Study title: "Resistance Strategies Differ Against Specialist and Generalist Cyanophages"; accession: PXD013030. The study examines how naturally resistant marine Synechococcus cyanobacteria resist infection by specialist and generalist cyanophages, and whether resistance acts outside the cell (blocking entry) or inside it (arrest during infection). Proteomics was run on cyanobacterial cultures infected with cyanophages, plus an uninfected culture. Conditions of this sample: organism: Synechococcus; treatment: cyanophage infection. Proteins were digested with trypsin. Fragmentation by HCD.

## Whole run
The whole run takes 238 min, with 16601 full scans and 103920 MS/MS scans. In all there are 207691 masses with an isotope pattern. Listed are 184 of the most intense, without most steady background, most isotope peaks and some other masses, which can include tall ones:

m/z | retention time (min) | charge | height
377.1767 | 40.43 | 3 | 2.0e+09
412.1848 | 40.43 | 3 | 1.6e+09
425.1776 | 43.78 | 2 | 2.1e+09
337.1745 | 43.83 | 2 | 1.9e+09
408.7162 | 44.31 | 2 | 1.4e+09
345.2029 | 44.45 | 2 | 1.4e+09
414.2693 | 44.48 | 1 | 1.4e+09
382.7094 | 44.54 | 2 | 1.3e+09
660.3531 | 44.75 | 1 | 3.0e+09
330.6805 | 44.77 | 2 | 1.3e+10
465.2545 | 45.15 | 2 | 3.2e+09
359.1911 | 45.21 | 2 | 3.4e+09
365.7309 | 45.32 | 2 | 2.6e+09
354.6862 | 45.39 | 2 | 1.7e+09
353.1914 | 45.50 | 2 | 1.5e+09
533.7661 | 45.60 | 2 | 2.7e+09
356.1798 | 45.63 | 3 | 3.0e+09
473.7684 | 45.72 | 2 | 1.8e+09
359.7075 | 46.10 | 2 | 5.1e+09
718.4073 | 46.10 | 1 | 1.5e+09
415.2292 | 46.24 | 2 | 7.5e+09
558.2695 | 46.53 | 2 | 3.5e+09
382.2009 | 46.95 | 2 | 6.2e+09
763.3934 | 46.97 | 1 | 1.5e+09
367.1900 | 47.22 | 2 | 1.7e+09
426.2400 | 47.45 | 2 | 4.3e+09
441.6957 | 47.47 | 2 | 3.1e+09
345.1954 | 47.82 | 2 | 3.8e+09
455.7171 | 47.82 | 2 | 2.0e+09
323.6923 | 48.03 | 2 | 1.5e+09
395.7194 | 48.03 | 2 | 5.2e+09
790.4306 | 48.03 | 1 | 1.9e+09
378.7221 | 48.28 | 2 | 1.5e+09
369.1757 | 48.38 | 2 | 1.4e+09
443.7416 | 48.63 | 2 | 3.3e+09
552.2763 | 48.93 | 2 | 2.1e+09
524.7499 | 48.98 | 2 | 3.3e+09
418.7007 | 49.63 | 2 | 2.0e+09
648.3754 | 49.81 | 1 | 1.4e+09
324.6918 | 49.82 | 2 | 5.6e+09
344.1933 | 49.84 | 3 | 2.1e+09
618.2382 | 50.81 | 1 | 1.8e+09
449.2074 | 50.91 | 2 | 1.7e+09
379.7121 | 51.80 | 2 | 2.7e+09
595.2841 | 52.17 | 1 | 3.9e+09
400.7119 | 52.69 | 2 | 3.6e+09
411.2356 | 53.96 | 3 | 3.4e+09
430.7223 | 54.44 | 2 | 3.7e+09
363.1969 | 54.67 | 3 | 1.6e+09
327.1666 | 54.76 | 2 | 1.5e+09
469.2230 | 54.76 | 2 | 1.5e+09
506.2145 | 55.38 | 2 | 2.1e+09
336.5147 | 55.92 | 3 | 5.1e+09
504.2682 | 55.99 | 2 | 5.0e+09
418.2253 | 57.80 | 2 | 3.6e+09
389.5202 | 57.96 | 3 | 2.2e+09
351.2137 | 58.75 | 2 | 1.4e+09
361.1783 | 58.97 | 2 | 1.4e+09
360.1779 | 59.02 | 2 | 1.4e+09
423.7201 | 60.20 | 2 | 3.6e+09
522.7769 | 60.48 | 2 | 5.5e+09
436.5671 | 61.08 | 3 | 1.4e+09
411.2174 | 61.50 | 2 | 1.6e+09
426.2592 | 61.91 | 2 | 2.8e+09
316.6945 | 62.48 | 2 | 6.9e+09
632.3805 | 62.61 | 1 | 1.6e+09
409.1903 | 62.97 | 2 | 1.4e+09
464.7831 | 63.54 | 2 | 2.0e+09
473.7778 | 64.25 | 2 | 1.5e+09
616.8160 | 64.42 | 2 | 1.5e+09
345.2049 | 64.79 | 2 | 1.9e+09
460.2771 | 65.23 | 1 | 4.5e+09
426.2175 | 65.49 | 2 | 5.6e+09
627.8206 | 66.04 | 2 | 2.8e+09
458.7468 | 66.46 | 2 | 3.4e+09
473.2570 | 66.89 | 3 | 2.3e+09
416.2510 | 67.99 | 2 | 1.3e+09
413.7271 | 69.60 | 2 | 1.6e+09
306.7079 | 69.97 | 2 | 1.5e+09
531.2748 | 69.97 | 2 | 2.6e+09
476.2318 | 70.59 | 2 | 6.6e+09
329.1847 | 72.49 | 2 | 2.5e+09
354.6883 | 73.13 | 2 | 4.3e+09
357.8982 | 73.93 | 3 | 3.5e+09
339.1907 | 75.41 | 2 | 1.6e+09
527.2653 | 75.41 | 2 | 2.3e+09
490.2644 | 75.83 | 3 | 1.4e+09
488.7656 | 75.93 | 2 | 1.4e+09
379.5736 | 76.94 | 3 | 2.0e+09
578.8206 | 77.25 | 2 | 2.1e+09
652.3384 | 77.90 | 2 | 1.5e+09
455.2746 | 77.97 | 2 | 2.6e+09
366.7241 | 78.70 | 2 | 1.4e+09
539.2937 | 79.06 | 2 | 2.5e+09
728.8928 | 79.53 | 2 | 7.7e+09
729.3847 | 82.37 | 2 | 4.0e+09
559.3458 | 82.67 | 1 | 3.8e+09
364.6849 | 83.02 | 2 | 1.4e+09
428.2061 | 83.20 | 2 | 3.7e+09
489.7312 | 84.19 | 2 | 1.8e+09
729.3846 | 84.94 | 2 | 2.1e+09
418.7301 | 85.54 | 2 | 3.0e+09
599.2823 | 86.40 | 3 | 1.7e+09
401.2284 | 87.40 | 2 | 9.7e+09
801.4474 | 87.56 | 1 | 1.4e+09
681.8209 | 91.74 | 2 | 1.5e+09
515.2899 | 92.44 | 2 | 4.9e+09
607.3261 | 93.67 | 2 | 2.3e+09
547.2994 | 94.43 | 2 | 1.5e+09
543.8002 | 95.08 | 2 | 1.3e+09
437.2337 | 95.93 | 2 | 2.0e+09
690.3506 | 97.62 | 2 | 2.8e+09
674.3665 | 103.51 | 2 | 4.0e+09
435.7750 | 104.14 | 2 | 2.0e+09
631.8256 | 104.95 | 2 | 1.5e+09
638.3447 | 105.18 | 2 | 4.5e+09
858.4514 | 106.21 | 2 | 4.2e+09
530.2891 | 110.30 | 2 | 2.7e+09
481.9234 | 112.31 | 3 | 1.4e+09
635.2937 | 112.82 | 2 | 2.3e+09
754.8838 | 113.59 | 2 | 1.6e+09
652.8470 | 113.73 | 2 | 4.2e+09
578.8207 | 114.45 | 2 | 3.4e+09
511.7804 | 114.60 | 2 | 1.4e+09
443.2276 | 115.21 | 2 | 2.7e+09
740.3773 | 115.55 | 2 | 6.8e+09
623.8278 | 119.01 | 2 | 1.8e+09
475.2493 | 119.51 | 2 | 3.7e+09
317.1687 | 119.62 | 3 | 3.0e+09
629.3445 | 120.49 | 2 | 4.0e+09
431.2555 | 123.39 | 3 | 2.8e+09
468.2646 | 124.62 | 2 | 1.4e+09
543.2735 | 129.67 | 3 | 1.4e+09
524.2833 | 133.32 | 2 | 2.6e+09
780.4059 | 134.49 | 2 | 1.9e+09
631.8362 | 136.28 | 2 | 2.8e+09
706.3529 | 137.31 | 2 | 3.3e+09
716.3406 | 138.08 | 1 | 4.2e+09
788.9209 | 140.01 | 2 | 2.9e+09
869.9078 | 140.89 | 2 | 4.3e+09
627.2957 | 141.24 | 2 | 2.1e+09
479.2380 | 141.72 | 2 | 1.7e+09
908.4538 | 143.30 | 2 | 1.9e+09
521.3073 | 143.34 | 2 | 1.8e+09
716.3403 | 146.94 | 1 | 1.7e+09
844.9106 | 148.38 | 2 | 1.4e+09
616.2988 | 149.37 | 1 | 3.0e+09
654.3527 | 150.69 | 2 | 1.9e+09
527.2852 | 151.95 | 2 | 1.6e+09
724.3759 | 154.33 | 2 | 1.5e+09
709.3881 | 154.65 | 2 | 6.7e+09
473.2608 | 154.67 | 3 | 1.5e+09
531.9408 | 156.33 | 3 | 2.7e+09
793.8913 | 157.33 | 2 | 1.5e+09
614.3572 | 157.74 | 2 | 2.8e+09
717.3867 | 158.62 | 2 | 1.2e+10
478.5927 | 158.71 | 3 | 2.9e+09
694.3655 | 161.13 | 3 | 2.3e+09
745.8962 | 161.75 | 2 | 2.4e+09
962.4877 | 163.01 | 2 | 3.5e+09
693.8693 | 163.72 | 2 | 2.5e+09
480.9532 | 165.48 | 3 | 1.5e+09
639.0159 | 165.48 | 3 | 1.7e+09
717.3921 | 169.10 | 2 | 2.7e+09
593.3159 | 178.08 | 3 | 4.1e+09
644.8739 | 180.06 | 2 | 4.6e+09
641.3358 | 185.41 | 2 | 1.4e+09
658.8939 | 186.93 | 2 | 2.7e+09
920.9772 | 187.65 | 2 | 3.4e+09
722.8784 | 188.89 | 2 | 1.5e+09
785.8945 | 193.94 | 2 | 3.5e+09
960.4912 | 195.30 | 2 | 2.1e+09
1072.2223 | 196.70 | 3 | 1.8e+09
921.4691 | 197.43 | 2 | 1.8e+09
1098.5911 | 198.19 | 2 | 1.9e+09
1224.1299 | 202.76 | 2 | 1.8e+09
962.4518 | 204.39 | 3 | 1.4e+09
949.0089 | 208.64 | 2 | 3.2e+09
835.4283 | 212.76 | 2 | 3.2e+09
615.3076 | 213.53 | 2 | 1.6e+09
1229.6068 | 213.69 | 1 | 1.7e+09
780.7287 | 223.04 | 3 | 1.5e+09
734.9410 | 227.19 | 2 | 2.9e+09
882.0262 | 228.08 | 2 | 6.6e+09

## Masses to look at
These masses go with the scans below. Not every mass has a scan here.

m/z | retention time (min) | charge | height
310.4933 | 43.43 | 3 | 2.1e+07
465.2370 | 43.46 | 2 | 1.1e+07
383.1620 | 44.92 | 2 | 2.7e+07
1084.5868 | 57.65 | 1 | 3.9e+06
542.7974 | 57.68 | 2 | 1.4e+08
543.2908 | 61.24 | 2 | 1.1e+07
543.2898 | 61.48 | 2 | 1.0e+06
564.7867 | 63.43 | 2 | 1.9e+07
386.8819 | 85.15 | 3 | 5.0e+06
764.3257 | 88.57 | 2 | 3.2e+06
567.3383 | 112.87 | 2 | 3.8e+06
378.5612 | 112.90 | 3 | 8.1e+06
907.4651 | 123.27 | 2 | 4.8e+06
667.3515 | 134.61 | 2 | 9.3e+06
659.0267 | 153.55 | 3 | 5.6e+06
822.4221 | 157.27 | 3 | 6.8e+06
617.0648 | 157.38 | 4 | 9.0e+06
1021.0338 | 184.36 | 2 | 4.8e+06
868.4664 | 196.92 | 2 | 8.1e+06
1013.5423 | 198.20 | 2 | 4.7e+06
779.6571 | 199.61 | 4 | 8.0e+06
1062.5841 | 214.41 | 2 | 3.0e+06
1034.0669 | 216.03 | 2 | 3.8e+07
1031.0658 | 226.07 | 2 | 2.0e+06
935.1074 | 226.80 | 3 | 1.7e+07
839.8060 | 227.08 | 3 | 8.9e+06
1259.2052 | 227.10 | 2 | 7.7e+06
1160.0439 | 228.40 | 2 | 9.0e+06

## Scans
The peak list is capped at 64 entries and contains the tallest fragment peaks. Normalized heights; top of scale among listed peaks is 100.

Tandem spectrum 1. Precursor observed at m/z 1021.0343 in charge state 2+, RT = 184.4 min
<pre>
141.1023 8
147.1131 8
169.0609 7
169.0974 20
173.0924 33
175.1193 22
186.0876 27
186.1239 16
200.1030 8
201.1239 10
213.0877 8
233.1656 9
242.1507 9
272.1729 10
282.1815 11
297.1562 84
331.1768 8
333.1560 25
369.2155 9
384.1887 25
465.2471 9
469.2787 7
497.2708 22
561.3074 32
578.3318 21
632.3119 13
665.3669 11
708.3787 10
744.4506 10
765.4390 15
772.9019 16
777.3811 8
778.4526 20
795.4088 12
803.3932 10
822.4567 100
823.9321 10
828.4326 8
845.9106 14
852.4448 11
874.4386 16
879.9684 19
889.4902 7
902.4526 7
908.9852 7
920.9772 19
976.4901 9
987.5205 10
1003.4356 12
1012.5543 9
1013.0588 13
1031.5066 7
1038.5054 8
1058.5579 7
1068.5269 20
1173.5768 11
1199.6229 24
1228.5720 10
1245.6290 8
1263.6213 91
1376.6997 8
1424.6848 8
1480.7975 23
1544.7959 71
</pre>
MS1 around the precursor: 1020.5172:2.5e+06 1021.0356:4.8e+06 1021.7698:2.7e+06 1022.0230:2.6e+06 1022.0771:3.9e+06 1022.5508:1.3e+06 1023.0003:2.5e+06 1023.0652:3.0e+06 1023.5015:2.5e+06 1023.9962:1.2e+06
Peak identities:
1263.6213  y11
297.1562  PAQ internal
1544.7959  y14
561.3074  y5
384.1887  SPAQ internal
1199.6229  y11-CH4SO
1480.7975  y14-CH4SO
497.2708  b5
578.3318  PAQPAL internal
778.4526  b8
920.9772  y17(2+)
772.9019  y14(2+)
632.3119  y11(2+)
795.4088  y7
665.3669  b7
282.1815  PAL internal
708.3787  y6
201.1239  b2
369.2155  b4
465.2471  PAQPA internal
1376.6997  y12
1038.5054  y9
147.1131  y1
469.2787  a5
First choice: ISPAQPALPQGWSFPVM[+15.9949]AK (confidence 99%)

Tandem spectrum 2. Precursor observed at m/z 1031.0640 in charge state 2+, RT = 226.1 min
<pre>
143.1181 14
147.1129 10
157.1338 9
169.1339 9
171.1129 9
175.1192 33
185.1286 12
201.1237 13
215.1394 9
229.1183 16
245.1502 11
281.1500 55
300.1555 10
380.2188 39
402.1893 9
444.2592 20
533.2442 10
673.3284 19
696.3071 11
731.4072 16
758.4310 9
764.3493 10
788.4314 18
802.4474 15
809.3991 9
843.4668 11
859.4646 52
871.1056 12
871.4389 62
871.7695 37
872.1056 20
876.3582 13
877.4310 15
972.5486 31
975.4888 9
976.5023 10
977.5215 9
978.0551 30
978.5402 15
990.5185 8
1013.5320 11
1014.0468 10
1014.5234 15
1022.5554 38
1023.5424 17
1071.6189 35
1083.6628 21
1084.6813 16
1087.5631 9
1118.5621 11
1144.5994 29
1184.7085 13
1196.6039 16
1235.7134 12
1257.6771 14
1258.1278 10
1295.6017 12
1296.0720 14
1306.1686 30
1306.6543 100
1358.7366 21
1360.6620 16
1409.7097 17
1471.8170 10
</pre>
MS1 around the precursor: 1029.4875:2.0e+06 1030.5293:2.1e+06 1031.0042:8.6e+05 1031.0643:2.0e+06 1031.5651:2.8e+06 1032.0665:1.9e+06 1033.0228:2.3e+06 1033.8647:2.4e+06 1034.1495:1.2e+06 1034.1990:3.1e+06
Peak identities:
859.4646  y11
1022.5554  precursor-NH3(2+)
1071.6189  y13
972.5486  y12
731.4072  y9
802.4474  y10
877.4310  b8
1184.7085  y14
201.1237  y2-NH3
185.1286  b2
764.3493  b7
147.1129  y1
157.1338  a2
990.5185  b9
First choice: AIESTFDLIVLGAGSGGLAAAK (confidence 90%)

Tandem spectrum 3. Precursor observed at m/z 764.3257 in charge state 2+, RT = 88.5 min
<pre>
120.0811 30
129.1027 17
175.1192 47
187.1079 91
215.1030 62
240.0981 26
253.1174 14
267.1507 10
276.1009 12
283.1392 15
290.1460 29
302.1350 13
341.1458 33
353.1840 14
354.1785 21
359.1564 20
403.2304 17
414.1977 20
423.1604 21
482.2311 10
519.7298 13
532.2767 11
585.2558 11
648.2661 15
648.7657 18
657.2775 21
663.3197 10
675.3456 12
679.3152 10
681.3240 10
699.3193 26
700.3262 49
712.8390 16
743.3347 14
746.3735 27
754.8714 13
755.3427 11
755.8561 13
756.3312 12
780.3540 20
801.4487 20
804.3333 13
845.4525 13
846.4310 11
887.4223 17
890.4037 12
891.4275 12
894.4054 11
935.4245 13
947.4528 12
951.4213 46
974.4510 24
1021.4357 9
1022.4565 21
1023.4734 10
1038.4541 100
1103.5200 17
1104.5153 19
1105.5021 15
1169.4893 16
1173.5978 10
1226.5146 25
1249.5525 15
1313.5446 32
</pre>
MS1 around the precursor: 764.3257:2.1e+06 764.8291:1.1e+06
Peak identities:
1038.4541  y9
187.1079  a2
215.1030  b2
175.1192  y1
951.4213  y8
341.1458  b4-H2O
1313.5446  y12
290.1460  y2
1226.5146  y11
974.4510  y9-CH4SO
657.2775  y12(2+)
359.1564  b4
780.3540  y6
648.7657  y12-NH3(2+)
403.2304  y3
887.4223  y8-CH4SO
1169.4893  y10
1105.5021  y10-CH4SO
1249.5525  y12-CH4SO
648.2661  y12-H2O(2+)
519.7298  y9(2+)
302.1350  b3
276.1009  SGM internal
532.2767  y4
894.4054  y7
585.2558  y10(2+)
679.3152  y5
1021.4357  y9-NH3
First choice: DVSGMSGNTM[+15.9949]EIDR (confidence 99%)

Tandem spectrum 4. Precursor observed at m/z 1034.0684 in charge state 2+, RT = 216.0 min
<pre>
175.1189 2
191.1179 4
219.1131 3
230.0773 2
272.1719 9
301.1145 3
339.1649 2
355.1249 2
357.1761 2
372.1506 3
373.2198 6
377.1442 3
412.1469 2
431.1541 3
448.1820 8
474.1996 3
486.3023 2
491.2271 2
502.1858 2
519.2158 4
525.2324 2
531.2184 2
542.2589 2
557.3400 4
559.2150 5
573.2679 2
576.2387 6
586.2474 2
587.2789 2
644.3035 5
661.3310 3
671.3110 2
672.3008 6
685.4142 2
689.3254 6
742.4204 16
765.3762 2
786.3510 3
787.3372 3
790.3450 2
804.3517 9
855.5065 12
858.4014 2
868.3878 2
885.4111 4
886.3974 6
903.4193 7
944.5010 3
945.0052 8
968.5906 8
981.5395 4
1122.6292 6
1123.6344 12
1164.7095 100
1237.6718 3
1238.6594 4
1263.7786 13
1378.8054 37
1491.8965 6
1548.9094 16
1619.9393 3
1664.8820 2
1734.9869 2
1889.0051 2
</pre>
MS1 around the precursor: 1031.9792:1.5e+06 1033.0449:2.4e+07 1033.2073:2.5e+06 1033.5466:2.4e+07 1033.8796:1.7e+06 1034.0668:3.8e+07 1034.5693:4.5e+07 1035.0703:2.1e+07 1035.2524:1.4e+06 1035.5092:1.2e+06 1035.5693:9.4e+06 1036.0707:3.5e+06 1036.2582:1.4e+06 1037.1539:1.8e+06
Peak identities:
1164.7095  y12
1378.8054  y14
1548.9094  y16
742.4204  y8
1263.7786  y13
855.5065  y9
272.1719  y2
804.3517  b8
448.1820  b4
968.5906  y10
903.4193  b9
576.2387  b6
886.3974  b9-NH3
672.3008  b7-NH3
373.2198  y3
1491.8965  y15
689.3254  b7
559.2150  b6-NH3
885.4111  b9-H2O
519.2158  b5
557.3400  y5
191.1179  a2
661.3310  a7
219.1131  b2
301.1145  NDA internal
377.1442  FND internal
1619.9393  y17
431.1541  b4-NH3
1734.9869  y18
491.2271  a5
486.3023  y4
175.1189  y1
357.1761  DAGI internal
230.0773  ND internal
671.3110  b7-H2O
First choice: AFNDAGIDVPVILGGAALTPR (confidence 99%)

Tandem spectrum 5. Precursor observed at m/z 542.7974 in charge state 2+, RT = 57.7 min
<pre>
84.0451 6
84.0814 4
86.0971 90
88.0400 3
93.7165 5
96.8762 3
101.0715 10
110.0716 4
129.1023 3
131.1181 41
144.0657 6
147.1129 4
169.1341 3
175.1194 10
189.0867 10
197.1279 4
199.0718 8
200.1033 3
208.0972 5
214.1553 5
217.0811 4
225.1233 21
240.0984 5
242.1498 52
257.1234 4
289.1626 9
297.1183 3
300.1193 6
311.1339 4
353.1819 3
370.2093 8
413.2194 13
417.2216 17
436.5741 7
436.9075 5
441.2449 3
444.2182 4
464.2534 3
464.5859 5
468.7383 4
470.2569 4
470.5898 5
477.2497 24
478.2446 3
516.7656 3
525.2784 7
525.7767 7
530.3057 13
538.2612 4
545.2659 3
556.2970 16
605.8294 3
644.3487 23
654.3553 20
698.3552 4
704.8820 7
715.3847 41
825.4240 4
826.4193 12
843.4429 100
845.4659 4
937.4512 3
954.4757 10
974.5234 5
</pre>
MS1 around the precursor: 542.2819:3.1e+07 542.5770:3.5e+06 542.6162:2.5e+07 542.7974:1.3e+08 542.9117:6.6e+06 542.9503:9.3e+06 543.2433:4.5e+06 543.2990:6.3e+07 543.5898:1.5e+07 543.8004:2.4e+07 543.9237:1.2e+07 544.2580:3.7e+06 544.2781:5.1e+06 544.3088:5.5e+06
Peak identities:
843.4429  y7
86.0971  imm L/I
242.1498  b2
715.3847  y6
644.3487  y5
225.1233  b2-NH3
417.2216  y3
530.3057  y4
826.4193  y7-NH3
175.1194  y1
101.0715  imm Q
954.4757  y8-NH3
289.1626  y2
370.2093  b3
84.0451  imm Q-NH3
214.1553  a2
257.1234  QQ internal
538.2612  b5-NH3
698.3552  y6-NH3
353.1819  b3-NH3
441.2449  b4
200.1033  QA internal
First choice: LQQANLQNR (confidence 99%)

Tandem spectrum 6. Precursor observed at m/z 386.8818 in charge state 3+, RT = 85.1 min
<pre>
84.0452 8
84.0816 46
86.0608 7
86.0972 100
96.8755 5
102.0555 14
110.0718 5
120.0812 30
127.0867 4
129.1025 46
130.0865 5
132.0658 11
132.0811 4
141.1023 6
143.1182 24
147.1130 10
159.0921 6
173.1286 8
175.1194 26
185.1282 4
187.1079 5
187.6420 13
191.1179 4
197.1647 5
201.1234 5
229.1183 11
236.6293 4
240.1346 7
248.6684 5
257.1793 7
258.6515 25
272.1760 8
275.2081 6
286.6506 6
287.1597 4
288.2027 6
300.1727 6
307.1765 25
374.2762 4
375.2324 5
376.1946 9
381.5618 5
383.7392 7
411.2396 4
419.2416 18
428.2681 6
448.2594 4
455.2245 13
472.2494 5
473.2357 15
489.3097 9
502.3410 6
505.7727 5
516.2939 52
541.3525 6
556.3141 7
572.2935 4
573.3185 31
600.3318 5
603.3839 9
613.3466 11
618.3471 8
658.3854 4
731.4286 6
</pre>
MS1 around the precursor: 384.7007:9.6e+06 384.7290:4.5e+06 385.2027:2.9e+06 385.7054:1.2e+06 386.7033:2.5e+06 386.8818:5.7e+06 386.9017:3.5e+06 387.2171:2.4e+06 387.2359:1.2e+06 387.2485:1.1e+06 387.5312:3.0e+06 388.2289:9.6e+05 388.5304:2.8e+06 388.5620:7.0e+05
Peak identities:
86.0972  imm L/I
516.2939  y4
84.0816  imm K-NH3
573.3185  y5
175.1194  y1
258.6515  y4(2+)
419.2416  y3
473.2357  b4
102.0555  imm E
455.2245  b4-H2O
84.0452  imm E-H2O
240.1346  b2-H2O
288.2027  y2
287.1597  y5(2+)
First choice: KENTLGPMLR (confidence 99%)

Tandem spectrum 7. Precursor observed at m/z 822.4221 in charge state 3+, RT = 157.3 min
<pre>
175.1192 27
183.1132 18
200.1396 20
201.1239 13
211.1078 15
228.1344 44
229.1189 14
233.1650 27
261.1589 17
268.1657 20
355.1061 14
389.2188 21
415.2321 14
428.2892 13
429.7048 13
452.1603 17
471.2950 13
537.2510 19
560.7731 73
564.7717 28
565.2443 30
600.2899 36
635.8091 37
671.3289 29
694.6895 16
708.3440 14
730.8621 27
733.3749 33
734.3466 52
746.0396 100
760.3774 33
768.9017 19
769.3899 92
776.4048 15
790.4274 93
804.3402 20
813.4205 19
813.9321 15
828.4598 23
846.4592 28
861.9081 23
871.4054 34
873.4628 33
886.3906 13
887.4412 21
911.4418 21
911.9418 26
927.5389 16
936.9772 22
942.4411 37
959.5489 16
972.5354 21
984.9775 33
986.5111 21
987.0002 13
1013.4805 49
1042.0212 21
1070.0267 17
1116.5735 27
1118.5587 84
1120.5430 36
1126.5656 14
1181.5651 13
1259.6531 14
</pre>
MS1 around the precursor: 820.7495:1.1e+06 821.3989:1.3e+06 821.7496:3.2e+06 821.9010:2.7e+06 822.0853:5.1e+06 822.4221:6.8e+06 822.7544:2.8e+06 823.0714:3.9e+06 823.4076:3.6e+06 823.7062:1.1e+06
Peak identities:
746.0396  y19(3+)
769.3899  b14-NH3(2+)
1118.5587  y19(2+)
560.7731  y9(2+)
228.1344  b2
1120.5430  y9
984.9775  y16(2+)
730.8621  y12(2+)
911.9418  y15(2+) isotope
861.9081  y14(2+)
911.4418  y15(2+)
268.1657  PGL internal
200.1396  a2
768.9017  b14-H2O(2+)
1070.0267  y18(2+)
211.1078  b2-NH3
708.3440  PDPNRQ internal
415.2321  PGLF internal
First choice: INPGLFVFDKPDPNRQEFSDK via the M+2 peak (confidence 90%)

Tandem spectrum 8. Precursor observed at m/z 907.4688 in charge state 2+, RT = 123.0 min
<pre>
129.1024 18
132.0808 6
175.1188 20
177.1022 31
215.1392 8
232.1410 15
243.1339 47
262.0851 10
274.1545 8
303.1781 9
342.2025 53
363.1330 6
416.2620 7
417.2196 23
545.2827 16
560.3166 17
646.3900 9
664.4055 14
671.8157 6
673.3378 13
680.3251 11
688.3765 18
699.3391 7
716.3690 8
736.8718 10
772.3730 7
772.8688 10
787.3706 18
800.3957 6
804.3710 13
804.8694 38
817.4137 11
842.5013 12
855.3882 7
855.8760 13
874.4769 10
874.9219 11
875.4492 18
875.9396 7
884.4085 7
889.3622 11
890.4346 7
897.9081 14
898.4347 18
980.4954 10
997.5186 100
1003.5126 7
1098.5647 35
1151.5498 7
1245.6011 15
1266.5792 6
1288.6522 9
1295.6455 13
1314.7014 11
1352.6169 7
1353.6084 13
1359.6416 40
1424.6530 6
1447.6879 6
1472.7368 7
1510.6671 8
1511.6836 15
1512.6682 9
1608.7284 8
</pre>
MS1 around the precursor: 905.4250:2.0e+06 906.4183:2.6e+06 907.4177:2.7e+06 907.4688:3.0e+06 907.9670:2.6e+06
Peak identities:
997.5186  y9
342.2025  b3
243.1339  b2
1359.6416  y12
1098.5647  y10
417.2196  y4
175.1188  y1
545.2827  y5
232.1410  y2
1245.6011  y11
1295.6455  y12-CH4SO
673.3378  y6
680.3251  y12(2+)
817.4137  b7
980.4954  y9-NH3
736.8718  y13(2+)
262.0851  NM[+15.9949] internal
215.1392  a2
716.3690  b6
699.3391  b6-NH3
1472.7368  y13
363.1330  NM[+15.9949]T internal
671.8157  y12-NH3(2+)
First choice: LEVINM[+15.9949]TPLNQQGQGR (confidence 99%)

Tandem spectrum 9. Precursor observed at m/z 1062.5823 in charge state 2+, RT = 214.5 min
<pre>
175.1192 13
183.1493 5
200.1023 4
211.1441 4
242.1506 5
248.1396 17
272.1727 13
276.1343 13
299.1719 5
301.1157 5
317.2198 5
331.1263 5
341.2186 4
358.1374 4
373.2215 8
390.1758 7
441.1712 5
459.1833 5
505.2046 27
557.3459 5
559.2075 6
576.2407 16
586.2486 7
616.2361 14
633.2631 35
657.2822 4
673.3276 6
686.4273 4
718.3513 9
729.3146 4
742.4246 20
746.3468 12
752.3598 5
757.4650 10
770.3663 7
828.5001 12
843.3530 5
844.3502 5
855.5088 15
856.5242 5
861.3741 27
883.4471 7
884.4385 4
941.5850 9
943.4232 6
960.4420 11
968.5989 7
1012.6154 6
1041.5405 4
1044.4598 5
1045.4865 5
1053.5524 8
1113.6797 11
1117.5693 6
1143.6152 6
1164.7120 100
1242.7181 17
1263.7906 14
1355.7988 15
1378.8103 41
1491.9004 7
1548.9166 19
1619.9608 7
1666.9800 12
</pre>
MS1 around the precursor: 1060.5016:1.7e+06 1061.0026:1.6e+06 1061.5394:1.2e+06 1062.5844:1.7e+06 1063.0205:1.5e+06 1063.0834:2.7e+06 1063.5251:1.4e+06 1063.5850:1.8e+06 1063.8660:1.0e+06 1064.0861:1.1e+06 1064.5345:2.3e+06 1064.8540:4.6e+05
Peak identities:
1164.7120  y12
1378.8103  y14
633.2631  b6
861.3741  b8
505.2046  b4
742.4246  y8
1548.9166  y16
248.1396  a2
576.2407  b5
855.5088  y9
616.2361  b6-NH3
1263.7906  y13
272.1727  y2
276.1343  b2
175.1192  y1
746.3468  b7
960.4420  b9
718.3513  a7
373.2215  y3
968.5989  y10
1491.9004  y15
390.1758  b3
1619.9608  y17
559.2075  b5-NH3
943.4232  b9-NH3
242.1506  AGI internal
844.3502  b8-NH3
301.1157  NDA internal
557.3459  y5
299.1719  LGGA internal
843.3530  b8-H2O
341.2186  ILGG internal
200.1023  GAA internal
729.3146  b7-NH3
358.1374  NDAG internal
First choice: [+57.0215]-AFNDAGIDVPVILGGAALTPR (confidence 40%)

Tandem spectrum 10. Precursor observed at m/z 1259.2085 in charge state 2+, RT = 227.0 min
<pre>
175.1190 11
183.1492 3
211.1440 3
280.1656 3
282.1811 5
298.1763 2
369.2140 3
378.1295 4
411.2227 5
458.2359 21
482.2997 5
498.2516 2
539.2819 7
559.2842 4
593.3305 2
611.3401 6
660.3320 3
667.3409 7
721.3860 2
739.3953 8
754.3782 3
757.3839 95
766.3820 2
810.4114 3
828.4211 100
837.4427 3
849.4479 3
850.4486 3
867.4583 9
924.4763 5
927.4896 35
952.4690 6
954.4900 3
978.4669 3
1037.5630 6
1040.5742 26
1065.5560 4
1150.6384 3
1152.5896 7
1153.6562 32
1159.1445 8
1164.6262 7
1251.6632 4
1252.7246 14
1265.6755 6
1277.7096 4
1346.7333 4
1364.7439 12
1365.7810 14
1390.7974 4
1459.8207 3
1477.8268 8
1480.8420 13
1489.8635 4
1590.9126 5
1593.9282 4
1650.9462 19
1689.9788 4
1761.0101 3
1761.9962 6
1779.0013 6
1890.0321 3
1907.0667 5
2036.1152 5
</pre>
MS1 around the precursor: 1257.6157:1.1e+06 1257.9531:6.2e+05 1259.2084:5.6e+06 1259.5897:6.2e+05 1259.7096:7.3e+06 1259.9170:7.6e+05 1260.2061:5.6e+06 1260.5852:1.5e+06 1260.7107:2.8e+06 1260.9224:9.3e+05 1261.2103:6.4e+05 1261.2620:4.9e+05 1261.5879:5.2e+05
Peak identities:
828.4211  y8
757.3839  y7
927.4896  y9
1153.6562  y11
1040.5742  y10
458.2359  y4
1650.9462  y16
1252.7246  y12
1480.8420  y14
1364.7439  b13
175.1190  y1
867.4583  b8
1477.8268  b14
1159.1445  y22(2+)
739.3953  b7
1152.5896  b11
539.2819  PLAEQ internal
667.3409  PLAEQQ internal
1265.6755  b12
611.3401  b6
1037.5630  b10
1779.0013  y17
411.2227  PLAE internal
924.4763  b9
482.2997  b5
1590.9126  b15
2036.1152  y19
1907.0667  y18
282.1811  PLA internal
559.2842  y5
1689.9788  b16
1593.9282  y15
1346.7333  b13-H2O
211.1440  PL internal
810.4114  y8-H2O
183.1492  PL-CO internal
1150.6384  y22-NH3(2+)
280.1656  b3-H2O
1761.0101  b17
660.3320  y6
1890.0321  y18-NH3
849.4479  b8-H2O
369.2140  SPLA internal
1459.8207  b14-H2O
721.3860  b7-H2O
298.1763  b3
593.3305  b6-H2O
First choice: LSPLAEQQGLDLVLLVAPTTPADR (confidence 90%)

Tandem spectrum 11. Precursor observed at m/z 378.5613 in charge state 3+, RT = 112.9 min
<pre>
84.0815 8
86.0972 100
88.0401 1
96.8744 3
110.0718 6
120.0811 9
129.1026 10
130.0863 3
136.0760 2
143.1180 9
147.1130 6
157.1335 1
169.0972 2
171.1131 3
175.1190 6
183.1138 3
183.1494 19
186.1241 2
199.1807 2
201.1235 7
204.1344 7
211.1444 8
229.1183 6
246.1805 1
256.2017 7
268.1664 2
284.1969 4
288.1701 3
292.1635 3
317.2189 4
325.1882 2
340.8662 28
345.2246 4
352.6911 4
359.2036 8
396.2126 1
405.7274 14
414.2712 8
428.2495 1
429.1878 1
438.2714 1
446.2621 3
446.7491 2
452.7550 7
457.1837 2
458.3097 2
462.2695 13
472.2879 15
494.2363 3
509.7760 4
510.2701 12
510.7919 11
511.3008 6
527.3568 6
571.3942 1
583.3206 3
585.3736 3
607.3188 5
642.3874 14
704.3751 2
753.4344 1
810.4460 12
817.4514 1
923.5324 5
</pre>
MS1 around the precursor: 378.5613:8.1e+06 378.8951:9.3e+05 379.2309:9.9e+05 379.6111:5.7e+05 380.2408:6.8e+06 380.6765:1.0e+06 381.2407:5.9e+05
Peak identities:
86.0972  imm L/I
340.8662  y10(3+)
183.1494  a2
405.7274  y8(2+)
462.2695  y9(2+)
810.4460  y8
510.7919  y10(2+)
129.1026  y1-H2O
143.1180  LG-CO internal
84.0815  imm K-NH3
211.1444  b2
204.1344  y2
110.0718  imm H
147.1130  y1
923.5324  y9
317.2189  y3
130.0863  y1-NH3
583.3206  y5
446.2621  y4
292.1635  y5(2+)
171.1131  LG internal
268.1664  PLG internal
186.1241  y2-H2O
325.1882  PLGG internal
438.2714  b5
817.4514  b8
428.2495  y4-H2O
First choice: IPLGGLHEIGK (confidence 99%)

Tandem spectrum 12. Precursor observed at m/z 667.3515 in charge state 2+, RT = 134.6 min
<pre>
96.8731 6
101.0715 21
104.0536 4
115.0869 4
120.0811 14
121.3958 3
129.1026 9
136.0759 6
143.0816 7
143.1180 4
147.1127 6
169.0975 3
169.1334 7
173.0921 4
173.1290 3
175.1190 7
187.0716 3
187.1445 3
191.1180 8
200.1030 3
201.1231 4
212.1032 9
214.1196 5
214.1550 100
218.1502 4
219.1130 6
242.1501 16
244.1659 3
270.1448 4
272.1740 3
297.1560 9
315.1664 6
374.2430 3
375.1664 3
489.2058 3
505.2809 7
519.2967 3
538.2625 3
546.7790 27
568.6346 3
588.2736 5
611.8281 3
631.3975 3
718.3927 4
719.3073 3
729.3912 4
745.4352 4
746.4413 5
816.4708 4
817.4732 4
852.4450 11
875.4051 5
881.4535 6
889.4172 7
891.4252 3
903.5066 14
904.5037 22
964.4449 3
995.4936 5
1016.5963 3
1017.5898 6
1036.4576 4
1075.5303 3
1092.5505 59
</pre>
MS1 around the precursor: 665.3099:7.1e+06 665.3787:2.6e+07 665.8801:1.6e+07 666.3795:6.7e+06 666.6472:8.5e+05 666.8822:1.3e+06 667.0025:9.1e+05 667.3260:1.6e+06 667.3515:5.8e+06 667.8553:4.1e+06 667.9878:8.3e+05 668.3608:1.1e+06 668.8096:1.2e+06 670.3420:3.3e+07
Peak identities:
214.1550  a2
1092.5505  y10
546.7790  y10(2+)
101.0715  a1
242.1501  b2
212.1032  PN internal
129.1026  y1-H2O
505.2809  y5
881.4535  y8
147.1127  y1
136.0759  imm Y
214.1196  NV internal
588.2736  PNYNV internal
995.4936  y9
201.1231  y2-NH3
104.0536  imm M
718.3927  y7
218.1502  y2
538.2625  y10-NH3(2+)
375.1664  PNY internal
489.2058  PNYN internal
374.2430  y4
1075.5303  y10-NH3
First choice: [+57.0215]-AIPNYNVMGVAK (confidence 65%)

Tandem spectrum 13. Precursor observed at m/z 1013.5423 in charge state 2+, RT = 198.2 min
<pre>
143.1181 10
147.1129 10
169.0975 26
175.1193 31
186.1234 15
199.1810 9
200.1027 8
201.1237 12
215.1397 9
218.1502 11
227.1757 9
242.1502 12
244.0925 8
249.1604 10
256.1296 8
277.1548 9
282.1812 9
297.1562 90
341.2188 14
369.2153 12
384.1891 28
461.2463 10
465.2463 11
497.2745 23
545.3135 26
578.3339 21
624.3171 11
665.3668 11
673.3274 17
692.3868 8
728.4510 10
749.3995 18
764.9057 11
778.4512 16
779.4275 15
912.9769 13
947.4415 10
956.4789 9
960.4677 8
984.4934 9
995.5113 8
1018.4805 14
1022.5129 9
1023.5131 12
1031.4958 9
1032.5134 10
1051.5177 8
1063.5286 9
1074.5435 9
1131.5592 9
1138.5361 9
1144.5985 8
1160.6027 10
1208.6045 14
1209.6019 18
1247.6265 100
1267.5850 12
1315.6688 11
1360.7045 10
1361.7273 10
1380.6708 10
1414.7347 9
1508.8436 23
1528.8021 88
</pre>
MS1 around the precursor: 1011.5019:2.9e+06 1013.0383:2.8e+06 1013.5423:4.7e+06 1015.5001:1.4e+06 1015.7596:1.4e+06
Peak identities:
1247.6265  y11
297.1562  PAQ internal
1528.8021  y14
384.1891  SPAQ internal
169.0975  PA internal
545.3135  y5
497.2745  b5
578.3339  PAQPAL internal
778.4512  b8
341.2188  a4
912.9769  y17(2+)
1023.5131  y9 isotope
369.2153  b4
201.1237  b2
624.3171  y11(2+)
1315.6688  b13-H2O
218.1502  y2
764.9057  y14(2+)
465.2463  PAQPA internal
665.3668  b7
1360.7045  y12
147.1129  y1
1022.5129  y9
1414.7347  y13-NH3
282.1812  PAL internal
692.3868  y6
256.1296  SPA internal
200.1027  AQ internal
First choice: ISPAQPALPQGWSFPVMAK via the M+1 peak (confidence 99%)

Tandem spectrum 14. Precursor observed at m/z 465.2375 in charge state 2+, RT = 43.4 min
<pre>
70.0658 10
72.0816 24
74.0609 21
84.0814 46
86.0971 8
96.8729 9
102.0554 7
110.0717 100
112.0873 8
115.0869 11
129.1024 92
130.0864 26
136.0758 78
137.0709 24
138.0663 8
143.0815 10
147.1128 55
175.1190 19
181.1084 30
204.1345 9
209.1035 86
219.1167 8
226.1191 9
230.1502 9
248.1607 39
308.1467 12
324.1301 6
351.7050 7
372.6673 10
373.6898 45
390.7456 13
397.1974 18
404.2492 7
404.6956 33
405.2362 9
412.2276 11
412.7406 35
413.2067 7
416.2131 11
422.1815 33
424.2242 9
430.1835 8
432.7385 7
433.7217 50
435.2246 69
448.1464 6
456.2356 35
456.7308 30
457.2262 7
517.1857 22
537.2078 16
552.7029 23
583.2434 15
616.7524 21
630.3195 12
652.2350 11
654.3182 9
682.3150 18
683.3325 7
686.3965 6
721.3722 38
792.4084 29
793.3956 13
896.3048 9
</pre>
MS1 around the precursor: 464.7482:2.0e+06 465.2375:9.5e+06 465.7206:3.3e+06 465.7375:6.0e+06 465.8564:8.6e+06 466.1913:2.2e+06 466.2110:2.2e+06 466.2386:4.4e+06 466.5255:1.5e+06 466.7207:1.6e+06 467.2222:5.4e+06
Peak identities:
110.0717  imm H
129.1024  y1-H2O
209.1035  b2
147.1128  y1
84.0814  imm K-NH3
248.1607  y2
721.3722  y7
456.2356  precursor-H2O(2+)
181.1084  a2
792.4084  y8
130.0864  y1-NH3
72.0816  imm V
74.0609  imm T
682.3150  b7
583.2434  b6
654.3182  a7
230.1502  y2-H2O
102.0554  imm E
404.2492  y4
First choice: HASTEGVTK (confidence 99%)

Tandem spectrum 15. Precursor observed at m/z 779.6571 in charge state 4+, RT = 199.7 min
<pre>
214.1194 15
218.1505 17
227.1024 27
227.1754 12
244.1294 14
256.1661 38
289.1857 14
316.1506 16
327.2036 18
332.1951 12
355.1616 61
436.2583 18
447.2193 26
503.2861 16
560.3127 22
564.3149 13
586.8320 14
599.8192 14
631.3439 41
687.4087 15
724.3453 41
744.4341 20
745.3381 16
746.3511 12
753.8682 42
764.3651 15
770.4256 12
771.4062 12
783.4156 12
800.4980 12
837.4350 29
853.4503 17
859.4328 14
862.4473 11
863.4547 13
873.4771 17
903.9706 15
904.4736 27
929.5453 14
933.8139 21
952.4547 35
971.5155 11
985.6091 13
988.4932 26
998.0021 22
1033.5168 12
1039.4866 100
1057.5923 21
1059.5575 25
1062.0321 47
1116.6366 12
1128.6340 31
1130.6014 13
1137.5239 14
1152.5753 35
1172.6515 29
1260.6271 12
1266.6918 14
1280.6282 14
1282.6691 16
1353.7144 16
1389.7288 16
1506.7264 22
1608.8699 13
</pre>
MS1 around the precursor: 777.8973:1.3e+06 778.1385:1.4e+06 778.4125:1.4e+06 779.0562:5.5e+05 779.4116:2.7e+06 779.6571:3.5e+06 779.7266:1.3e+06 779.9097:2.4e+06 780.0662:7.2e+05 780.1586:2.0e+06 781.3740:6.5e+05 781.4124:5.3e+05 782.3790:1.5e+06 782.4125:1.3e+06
Peak identities:
1039.4866  y9
355.1616  PEQ internal
753.8682  y13(2+)
724.3453  y6
256.1661  b3
952.4547  y8
1152.5753  y10
837.4350  y7
1506.7264  y13
327.2036  b4
436.2583  y4
218.1505  y2
316.1506  LSD internal
289.1857  y3
1280.6282  y11
564.3149  y5
863.4547  b9-H2O isotope
1608.8699  b17
783.4156  b8
862.4473  b9-H2O
First choice: AAIAYGVHPVIGTTGLSPEQLSDLC[+57.0215]QFAAK via the M+1 peak (confidence 99%)

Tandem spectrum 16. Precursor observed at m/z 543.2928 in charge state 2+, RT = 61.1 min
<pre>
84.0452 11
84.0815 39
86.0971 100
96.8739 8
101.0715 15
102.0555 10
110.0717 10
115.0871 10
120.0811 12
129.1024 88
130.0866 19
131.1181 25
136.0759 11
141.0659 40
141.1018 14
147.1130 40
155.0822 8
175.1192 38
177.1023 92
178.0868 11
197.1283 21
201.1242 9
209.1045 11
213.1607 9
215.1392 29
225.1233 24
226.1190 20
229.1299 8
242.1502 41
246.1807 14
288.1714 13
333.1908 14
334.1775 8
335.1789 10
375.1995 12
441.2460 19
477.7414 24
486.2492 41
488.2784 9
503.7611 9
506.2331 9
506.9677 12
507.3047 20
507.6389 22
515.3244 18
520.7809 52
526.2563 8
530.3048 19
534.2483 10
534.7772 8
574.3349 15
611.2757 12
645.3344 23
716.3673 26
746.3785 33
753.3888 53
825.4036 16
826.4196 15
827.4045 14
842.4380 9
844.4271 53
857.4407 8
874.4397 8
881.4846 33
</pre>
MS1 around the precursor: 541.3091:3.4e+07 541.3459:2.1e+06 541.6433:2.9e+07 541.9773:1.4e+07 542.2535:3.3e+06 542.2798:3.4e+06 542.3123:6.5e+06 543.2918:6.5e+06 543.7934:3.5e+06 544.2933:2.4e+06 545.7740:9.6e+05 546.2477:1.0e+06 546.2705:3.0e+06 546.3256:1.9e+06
Relative to scan 5, this peptide measures about 0.99 Da heavier. The peaks in common include that scan's b2, b4, y1 and y4. Moved by the same mass: scan 5's y5 to 645.3344, y6 to 716.3673, y7 to 844.4271.
Peak identities:
86.0971  imm L/I
844.4271  y7
242.1502  b2
175.1192  y1
716.3673  y6
225.1233  b2-NH3
645.3344  y5
441.2460  b4
530.3048  y4
101.0715  imm Q
827.4045  y7-NH3
84.0452  imm Q-NH3
534.7772  precursor-NH3(2+)
First choice: LQQAN[+0.9840]LQNR (confidence 85%) or LQQANLQN[+0.9840]R (confidence 5%)

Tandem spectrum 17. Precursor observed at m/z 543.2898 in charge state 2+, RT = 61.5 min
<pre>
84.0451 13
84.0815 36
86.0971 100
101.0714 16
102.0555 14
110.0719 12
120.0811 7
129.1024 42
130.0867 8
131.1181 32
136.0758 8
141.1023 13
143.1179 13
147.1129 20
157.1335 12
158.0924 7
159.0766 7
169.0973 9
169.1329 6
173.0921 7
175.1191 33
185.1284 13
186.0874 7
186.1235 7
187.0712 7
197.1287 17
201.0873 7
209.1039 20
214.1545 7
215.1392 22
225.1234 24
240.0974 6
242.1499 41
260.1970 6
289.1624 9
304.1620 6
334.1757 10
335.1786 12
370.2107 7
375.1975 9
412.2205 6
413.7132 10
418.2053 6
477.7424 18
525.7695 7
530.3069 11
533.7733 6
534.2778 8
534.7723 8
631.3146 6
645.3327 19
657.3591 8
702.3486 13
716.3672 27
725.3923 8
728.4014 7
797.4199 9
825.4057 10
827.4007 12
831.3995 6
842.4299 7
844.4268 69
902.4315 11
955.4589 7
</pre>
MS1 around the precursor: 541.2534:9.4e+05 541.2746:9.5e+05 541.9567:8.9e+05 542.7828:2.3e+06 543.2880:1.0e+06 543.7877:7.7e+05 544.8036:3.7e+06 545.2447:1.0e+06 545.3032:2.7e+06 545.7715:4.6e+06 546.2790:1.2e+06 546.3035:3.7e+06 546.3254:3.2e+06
The same precursor as scan 16 and at about the same time. The peaks in common include scan 16's b2, y1, y4, y5, y6 and y7.
Peak identities:
86.0971  imm L/I
844.4268  y7
242.1499  b2
175.1191  y1
716.3672  y6
225.1234  b2-NH3
645.3327  y5
101.0714  imm Q
84.0451  imm Q-NH3
827.4007  y7-NH3
530.3069  y4
797.4199  b7
289.1624  y2
534.7723  precursor-NH3(2+)
534.2778  precursor-H2O(2+)
955.4589  y8-NH3
187.0712  AN[+0.9840] internal
159.0766  AN[+0.9840]-CO internal
158.0924  y1-NH3
370.2107  b3
214.1545  a2
First choice: LQQAN[+0.9840]LQNR (confidence 75%) or LQQANLQ[+0.9840]NR (confidence 15%) or LQQANLQN[+0.9840]R (confidence 5%)

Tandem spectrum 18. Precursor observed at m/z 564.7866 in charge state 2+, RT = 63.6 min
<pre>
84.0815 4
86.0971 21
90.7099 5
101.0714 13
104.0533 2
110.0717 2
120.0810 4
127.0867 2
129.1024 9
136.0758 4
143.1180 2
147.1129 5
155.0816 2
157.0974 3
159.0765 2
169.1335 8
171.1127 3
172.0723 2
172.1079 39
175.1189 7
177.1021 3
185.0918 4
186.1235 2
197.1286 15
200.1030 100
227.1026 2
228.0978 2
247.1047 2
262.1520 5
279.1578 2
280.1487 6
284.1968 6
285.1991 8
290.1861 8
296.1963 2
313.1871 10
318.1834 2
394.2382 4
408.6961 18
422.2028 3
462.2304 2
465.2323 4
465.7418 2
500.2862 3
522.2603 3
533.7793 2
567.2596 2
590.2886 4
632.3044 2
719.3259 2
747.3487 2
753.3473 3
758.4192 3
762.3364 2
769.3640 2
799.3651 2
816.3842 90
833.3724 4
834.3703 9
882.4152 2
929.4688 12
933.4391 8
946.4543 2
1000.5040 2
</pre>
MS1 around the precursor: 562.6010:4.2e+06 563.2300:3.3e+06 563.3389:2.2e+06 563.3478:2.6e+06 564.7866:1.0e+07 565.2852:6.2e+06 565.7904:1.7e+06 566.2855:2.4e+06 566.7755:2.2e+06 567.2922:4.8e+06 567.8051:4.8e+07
Peak identities:
200.1030  b2
816.3842  y7
172.1079  a2
86.0971  imm L/I
408.6961  y7(2+)
101.0714  a1
929.4688  y8
313.1871  b3
175.1189  y1
262.1520  y2
590.2886  y5
719.3259  y6
799.3651  y7-NH3
227.1026  PE internal
462.2304  y4
1000.5040  y9
First choice: [+57.0215]-AAIPEQAESR (confidence 85%)

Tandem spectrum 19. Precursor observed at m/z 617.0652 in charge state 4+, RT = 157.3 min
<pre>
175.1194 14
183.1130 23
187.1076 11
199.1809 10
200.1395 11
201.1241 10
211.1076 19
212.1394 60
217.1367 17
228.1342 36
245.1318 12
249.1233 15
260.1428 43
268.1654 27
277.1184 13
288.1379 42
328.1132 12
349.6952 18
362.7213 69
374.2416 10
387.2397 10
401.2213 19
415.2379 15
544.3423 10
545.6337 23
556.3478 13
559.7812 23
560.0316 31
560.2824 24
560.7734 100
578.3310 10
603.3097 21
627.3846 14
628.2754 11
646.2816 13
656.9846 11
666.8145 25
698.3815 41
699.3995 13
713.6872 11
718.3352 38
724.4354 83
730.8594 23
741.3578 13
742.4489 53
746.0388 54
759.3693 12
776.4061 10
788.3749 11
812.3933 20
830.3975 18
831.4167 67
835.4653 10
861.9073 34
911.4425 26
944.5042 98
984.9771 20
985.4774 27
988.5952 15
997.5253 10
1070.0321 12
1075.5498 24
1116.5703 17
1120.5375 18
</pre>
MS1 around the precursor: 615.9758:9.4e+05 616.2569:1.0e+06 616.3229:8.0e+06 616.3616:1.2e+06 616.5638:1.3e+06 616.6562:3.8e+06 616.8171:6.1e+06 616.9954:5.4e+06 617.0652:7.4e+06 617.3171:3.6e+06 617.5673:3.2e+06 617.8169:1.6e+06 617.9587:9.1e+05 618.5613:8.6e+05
Peak identities:
560.7734  y9(2+)
746.0388  y19(3+)
228.1342  b2
861.9073  y14(2+)
560.0316  y19(4+) isotope
985.4774  y16(2+) isotope
268.1654  PGL internal
911.4425  y15(2+)
666.8145  y11(2+)
560.2824  y19(4+) 2nd isotope
559.7812  y19(4+)
730.8594  y12(2+)
984.9771  y16(2+)
211.1076  b2-NH3
1120.5375  y9
1070.0321  y18(2+)
713.6872  y18(3+)
788.3749  y13(2+)
200.1395  a2
656.9846  y16(3+)
First choice: INPGLFVFDKPDPNRQEFSDK via the M+2 peak (confidence 90%)

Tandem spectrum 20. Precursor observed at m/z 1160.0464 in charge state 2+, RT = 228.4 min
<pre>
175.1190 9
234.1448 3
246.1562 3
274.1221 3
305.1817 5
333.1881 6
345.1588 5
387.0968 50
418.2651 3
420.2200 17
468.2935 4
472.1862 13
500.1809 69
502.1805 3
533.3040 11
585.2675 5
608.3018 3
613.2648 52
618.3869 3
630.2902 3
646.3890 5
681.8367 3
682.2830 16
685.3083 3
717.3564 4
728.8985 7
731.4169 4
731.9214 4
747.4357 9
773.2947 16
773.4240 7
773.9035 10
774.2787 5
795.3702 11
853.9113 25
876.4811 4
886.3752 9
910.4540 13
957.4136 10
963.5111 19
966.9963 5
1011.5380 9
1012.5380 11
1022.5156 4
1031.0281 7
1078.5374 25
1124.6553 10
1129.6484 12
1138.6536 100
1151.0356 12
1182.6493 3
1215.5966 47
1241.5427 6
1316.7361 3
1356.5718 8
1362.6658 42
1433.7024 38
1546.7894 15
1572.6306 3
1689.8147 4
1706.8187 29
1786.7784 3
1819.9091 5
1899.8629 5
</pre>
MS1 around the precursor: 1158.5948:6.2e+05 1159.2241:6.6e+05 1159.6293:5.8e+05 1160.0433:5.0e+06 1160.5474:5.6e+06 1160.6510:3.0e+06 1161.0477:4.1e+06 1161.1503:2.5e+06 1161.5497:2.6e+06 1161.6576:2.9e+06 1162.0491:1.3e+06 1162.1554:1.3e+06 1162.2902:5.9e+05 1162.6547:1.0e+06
Peak identities:
500.1809  b4
613.2648  b5
387.0968  b3
1215.5966  y11
1362.6658  y12
1433.7024  y13
1706.8187  y15
1078.5374  y10
853.9113  y15(2+)
963.5111  y9
420.2200  y4
773.2947  b6
1546.7894  y14
472.1862  a4
910.4540  y16(2+)
1151.0356  precursor-H2O(2+)
533.3040  y5
957.4136  b8
773.9035  y14(2+)
747.4357  y7
886.3752  b7
175.1190  y1
1356.5718  b11
333.1881  y3
1241.5427  b10
966.9963  y17(2+)
1819.9091  y16
646.3890  y6
585.2675  a5
1899.8629  b16
345.1588  C[+57.0215]LA internal
1022.5156  y18(2+)
876.4811  y8
717.3564  y13(2+)
246.1562  y2
608.3018  y11(2+)
681.8367  y12(2+)
1786.7784  b15
274.1221  IC[+57.0215] internal
First choice: C[+57.0215]DQ[-17.0265]LIC[+57.0215]LAFHDSETLLSSAR (confidence 75%)

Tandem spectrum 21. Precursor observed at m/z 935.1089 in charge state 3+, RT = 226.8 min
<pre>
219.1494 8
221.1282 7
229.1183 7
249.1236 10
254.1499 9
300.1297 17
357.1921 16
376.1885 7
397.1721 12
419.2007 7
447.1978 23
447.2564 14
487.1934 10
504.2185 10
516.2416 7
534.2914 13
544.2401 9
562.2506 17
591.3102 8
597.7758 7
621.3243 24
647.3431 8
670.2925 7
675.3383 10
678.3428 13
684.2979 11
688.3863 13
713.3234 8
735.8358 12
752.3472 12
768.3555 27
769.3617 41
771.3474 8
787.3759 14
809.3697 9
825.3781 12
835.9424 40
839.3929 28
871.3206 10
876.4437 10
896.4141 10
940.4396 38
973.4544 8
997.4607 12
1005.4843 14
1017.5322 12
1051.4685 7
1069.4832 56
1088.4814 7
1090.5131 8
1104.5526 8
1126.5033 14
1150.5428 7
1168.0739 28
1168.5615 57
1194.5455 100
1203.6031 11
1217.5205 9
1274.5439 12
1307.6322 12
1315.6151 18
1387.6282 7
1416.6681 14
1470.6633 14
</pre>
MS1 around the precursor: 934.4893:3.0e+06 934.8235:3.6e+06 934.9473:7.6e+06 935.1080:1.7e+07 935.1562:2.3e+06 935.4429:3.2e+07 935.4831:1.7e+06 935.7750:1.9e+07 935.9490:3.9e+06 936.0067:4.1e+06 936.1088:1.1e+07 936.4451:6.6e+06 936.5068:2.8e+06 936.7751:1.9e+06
Peak identities: nothing assigned
First choice: none found
Seems to contain ions of: EGIDFLPLIC[+57.0215]DYEER, charge 2, m/z 934.94; its peaks: b5 562.2506, b6 675.3383, y6 871.3206, y9 1194.5455, y10 1307.6322

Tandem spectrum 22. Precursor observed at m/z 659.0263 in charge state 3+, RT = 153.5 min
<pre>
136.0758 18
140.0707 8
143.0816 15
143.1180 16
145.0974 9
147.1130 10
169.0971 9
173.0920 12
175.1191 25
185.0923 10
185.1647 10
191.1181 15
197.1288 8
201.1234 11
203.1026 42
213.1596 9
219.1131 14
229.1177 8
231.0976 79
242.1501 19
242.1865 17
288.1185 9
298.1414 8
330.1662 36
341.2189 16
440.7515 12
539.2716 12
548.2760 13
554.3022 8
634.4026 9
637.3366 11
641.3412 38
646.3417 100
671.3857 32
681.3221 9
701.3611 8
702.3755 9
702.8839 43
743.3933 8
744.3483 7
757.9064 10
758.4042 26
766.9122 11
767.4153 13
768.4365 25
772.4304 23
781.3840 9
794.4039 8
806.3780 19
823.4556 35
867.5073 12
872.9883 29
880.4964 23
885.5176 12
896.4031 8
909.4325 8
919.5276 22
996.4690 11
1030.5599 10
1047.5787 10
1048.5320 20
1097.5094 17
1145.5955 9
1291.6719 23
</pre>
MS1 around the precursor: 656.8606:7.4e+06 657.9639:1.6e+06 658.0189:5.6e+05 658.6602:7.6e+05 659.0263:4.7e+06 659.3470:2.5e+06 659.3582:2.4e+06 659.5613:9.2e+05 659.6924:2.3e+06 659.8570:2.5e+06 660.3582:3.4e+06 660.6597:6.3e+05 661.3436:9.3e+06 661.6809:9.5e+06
Peak identities:
646.3417  y13(2+)
231.0976  b2
702.8839  y14(2+)
203.1026  a2
330.1662  b3
823.4556  y16(2+)
671.3857  y7
872.9883  y17(2+)
758.4042  y15-NH3(2+)
175.1191  y1
1291.6719  y13
772.4304  y8
242.1501  LQ internal
341.2189  VLQ internal
767.4153  y15(2+) isotope
885.5176  y9
867.5073  y9-H2O
637.3366  y13-H2O(2+)
201.1234  EV-CO internal
766.9122  y15(2+)
185.1647  VL-CO internal
757.9064  y15-H2O(2+)
213.1596  VL internal
169.0971  PA internal
229.1177  EV internal
First choice: TEVLQLPGDHLTPASAGLR (confidence 99%)

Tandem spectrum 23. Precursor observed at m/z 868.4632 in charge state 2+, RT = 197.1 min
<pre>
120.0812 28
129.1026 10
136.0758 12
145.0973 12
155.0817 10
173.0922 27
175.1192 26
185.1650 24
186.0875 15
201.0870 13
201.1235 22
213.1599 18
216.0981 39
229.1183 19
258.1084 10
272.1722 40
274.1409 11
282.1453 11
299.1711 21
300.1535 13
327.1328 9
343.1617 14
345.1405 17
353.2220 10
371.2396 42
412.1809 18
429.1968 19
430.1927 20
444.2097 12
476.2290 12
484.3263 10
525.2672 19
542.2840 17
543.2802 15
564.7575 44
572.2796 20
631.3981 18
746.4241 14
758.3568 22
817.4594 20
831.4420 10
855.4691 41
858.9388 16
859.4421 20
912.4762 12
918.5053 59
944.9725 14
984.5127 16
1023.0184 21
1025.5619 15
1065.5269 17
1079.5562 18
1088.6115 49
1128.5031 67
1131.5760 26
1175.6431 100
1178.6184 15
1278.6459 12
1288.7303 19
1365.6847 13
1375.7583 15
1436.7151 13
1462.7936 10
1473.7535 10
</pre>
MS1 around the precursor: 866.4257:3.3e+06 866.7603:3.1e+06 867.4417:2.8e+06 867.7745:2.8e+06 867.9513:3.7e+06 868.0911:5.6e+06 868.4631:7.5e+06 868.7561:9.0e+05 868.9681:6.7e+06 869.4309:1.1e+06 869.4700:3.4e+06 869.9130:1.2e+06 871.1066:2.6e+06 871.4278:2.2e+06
Peak identities:
1175.6431  y11
918.5053  y8
1088.6115  y10
371.2396  y3
120.0812  imm F
173.0922  b2
175.1192  y1
817.4594  y7
430.1927  b5-H2O
1288.7303  y12
631.3981  y5
543.2802  b6-H2O
1375.7583  y13
343.1617  b4-H2O
746.4241  y6
1365.6847  b14
145.0973  a2
274.1409  b3
155.0817  b2-H2O
484.3263  y4
1462.7936  y14
First choice: TATSSISGITADFLPVR (confidence 99%)

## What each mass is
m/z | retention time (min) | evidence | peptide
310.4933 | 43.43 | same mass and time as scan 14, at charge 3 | HASTEGVTK
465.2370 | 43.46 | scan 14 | HASTEGVTK
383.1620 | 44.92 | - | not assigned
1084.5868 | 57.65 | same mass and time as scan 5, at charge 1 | LQQANLQNR
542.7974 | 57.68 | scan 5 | LQQANLQNR
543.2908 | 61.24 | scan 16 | LQQAN[+0.9840]LQNR (site uncertain)
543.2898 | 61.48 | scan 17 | LQQAN[+0.9840]LQNR (site uncertain)
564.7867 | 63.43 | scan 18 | [+57.0215]-AAIPEQAESR
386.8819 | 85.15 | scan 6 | KENTLGPMLR
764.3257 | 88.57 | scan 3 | DVSGMSGNTM[+15.9949]EIDR
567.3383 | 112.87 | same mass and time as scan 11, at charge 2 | IPLGGLHEIGK
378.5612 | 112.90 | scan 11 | IPLGGLHEIGK
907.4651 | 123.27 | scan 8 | LEVINM[+15.9949]TPLNQQGQGR
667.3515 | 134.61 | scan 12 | [+57.0215]-AIPNYNVMGVAK (uncertain)
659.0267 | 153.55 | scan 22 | TEVLQLPGDHLTPASAGLR
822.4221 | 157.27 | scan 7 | INPGLFVFDKPDPNRQEFSDK via the M+2 peak
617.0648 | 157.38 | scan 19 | INPGLFVFDKPDPNRQEFSDK via the M+2 peak
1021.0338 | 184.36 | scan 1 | ISPAQPALPQGWSFPVM[+15.9949]AK
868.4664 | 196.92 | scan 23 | TATSSISGITADFLPVR
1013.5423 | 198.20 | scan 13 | ISPAQPALPQGWSFPVMAK via the M+1 peak
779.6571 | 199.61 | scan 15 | AAIAYGVHPVIGTTGLSPEQLSDLC[+57.0215]QFAAK via the M+1 peak
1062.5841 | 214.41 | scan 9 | [+57.0215]-AFNDAGIDVPVILGGAALTPR (only a guess)
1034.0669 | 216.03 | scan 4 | AFNDAGIDVPVILGGAALTPR
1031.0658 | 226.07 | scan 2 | AIESTFDLIVLGAGSGGLAAAK
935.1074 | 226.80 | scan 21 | not assigned
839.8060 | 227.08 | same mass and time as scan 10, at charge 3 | LSPLAEQQGLDLVLLVAPTTPADR
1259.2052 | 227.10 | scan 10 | LSPLAEQQGLDLVLLVAPTTPADR
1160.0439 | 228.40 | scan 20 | C[+57.0215]DQ[-17.0265]LIC[+57.0215]LAFHDSETLLSSAR (uncertain)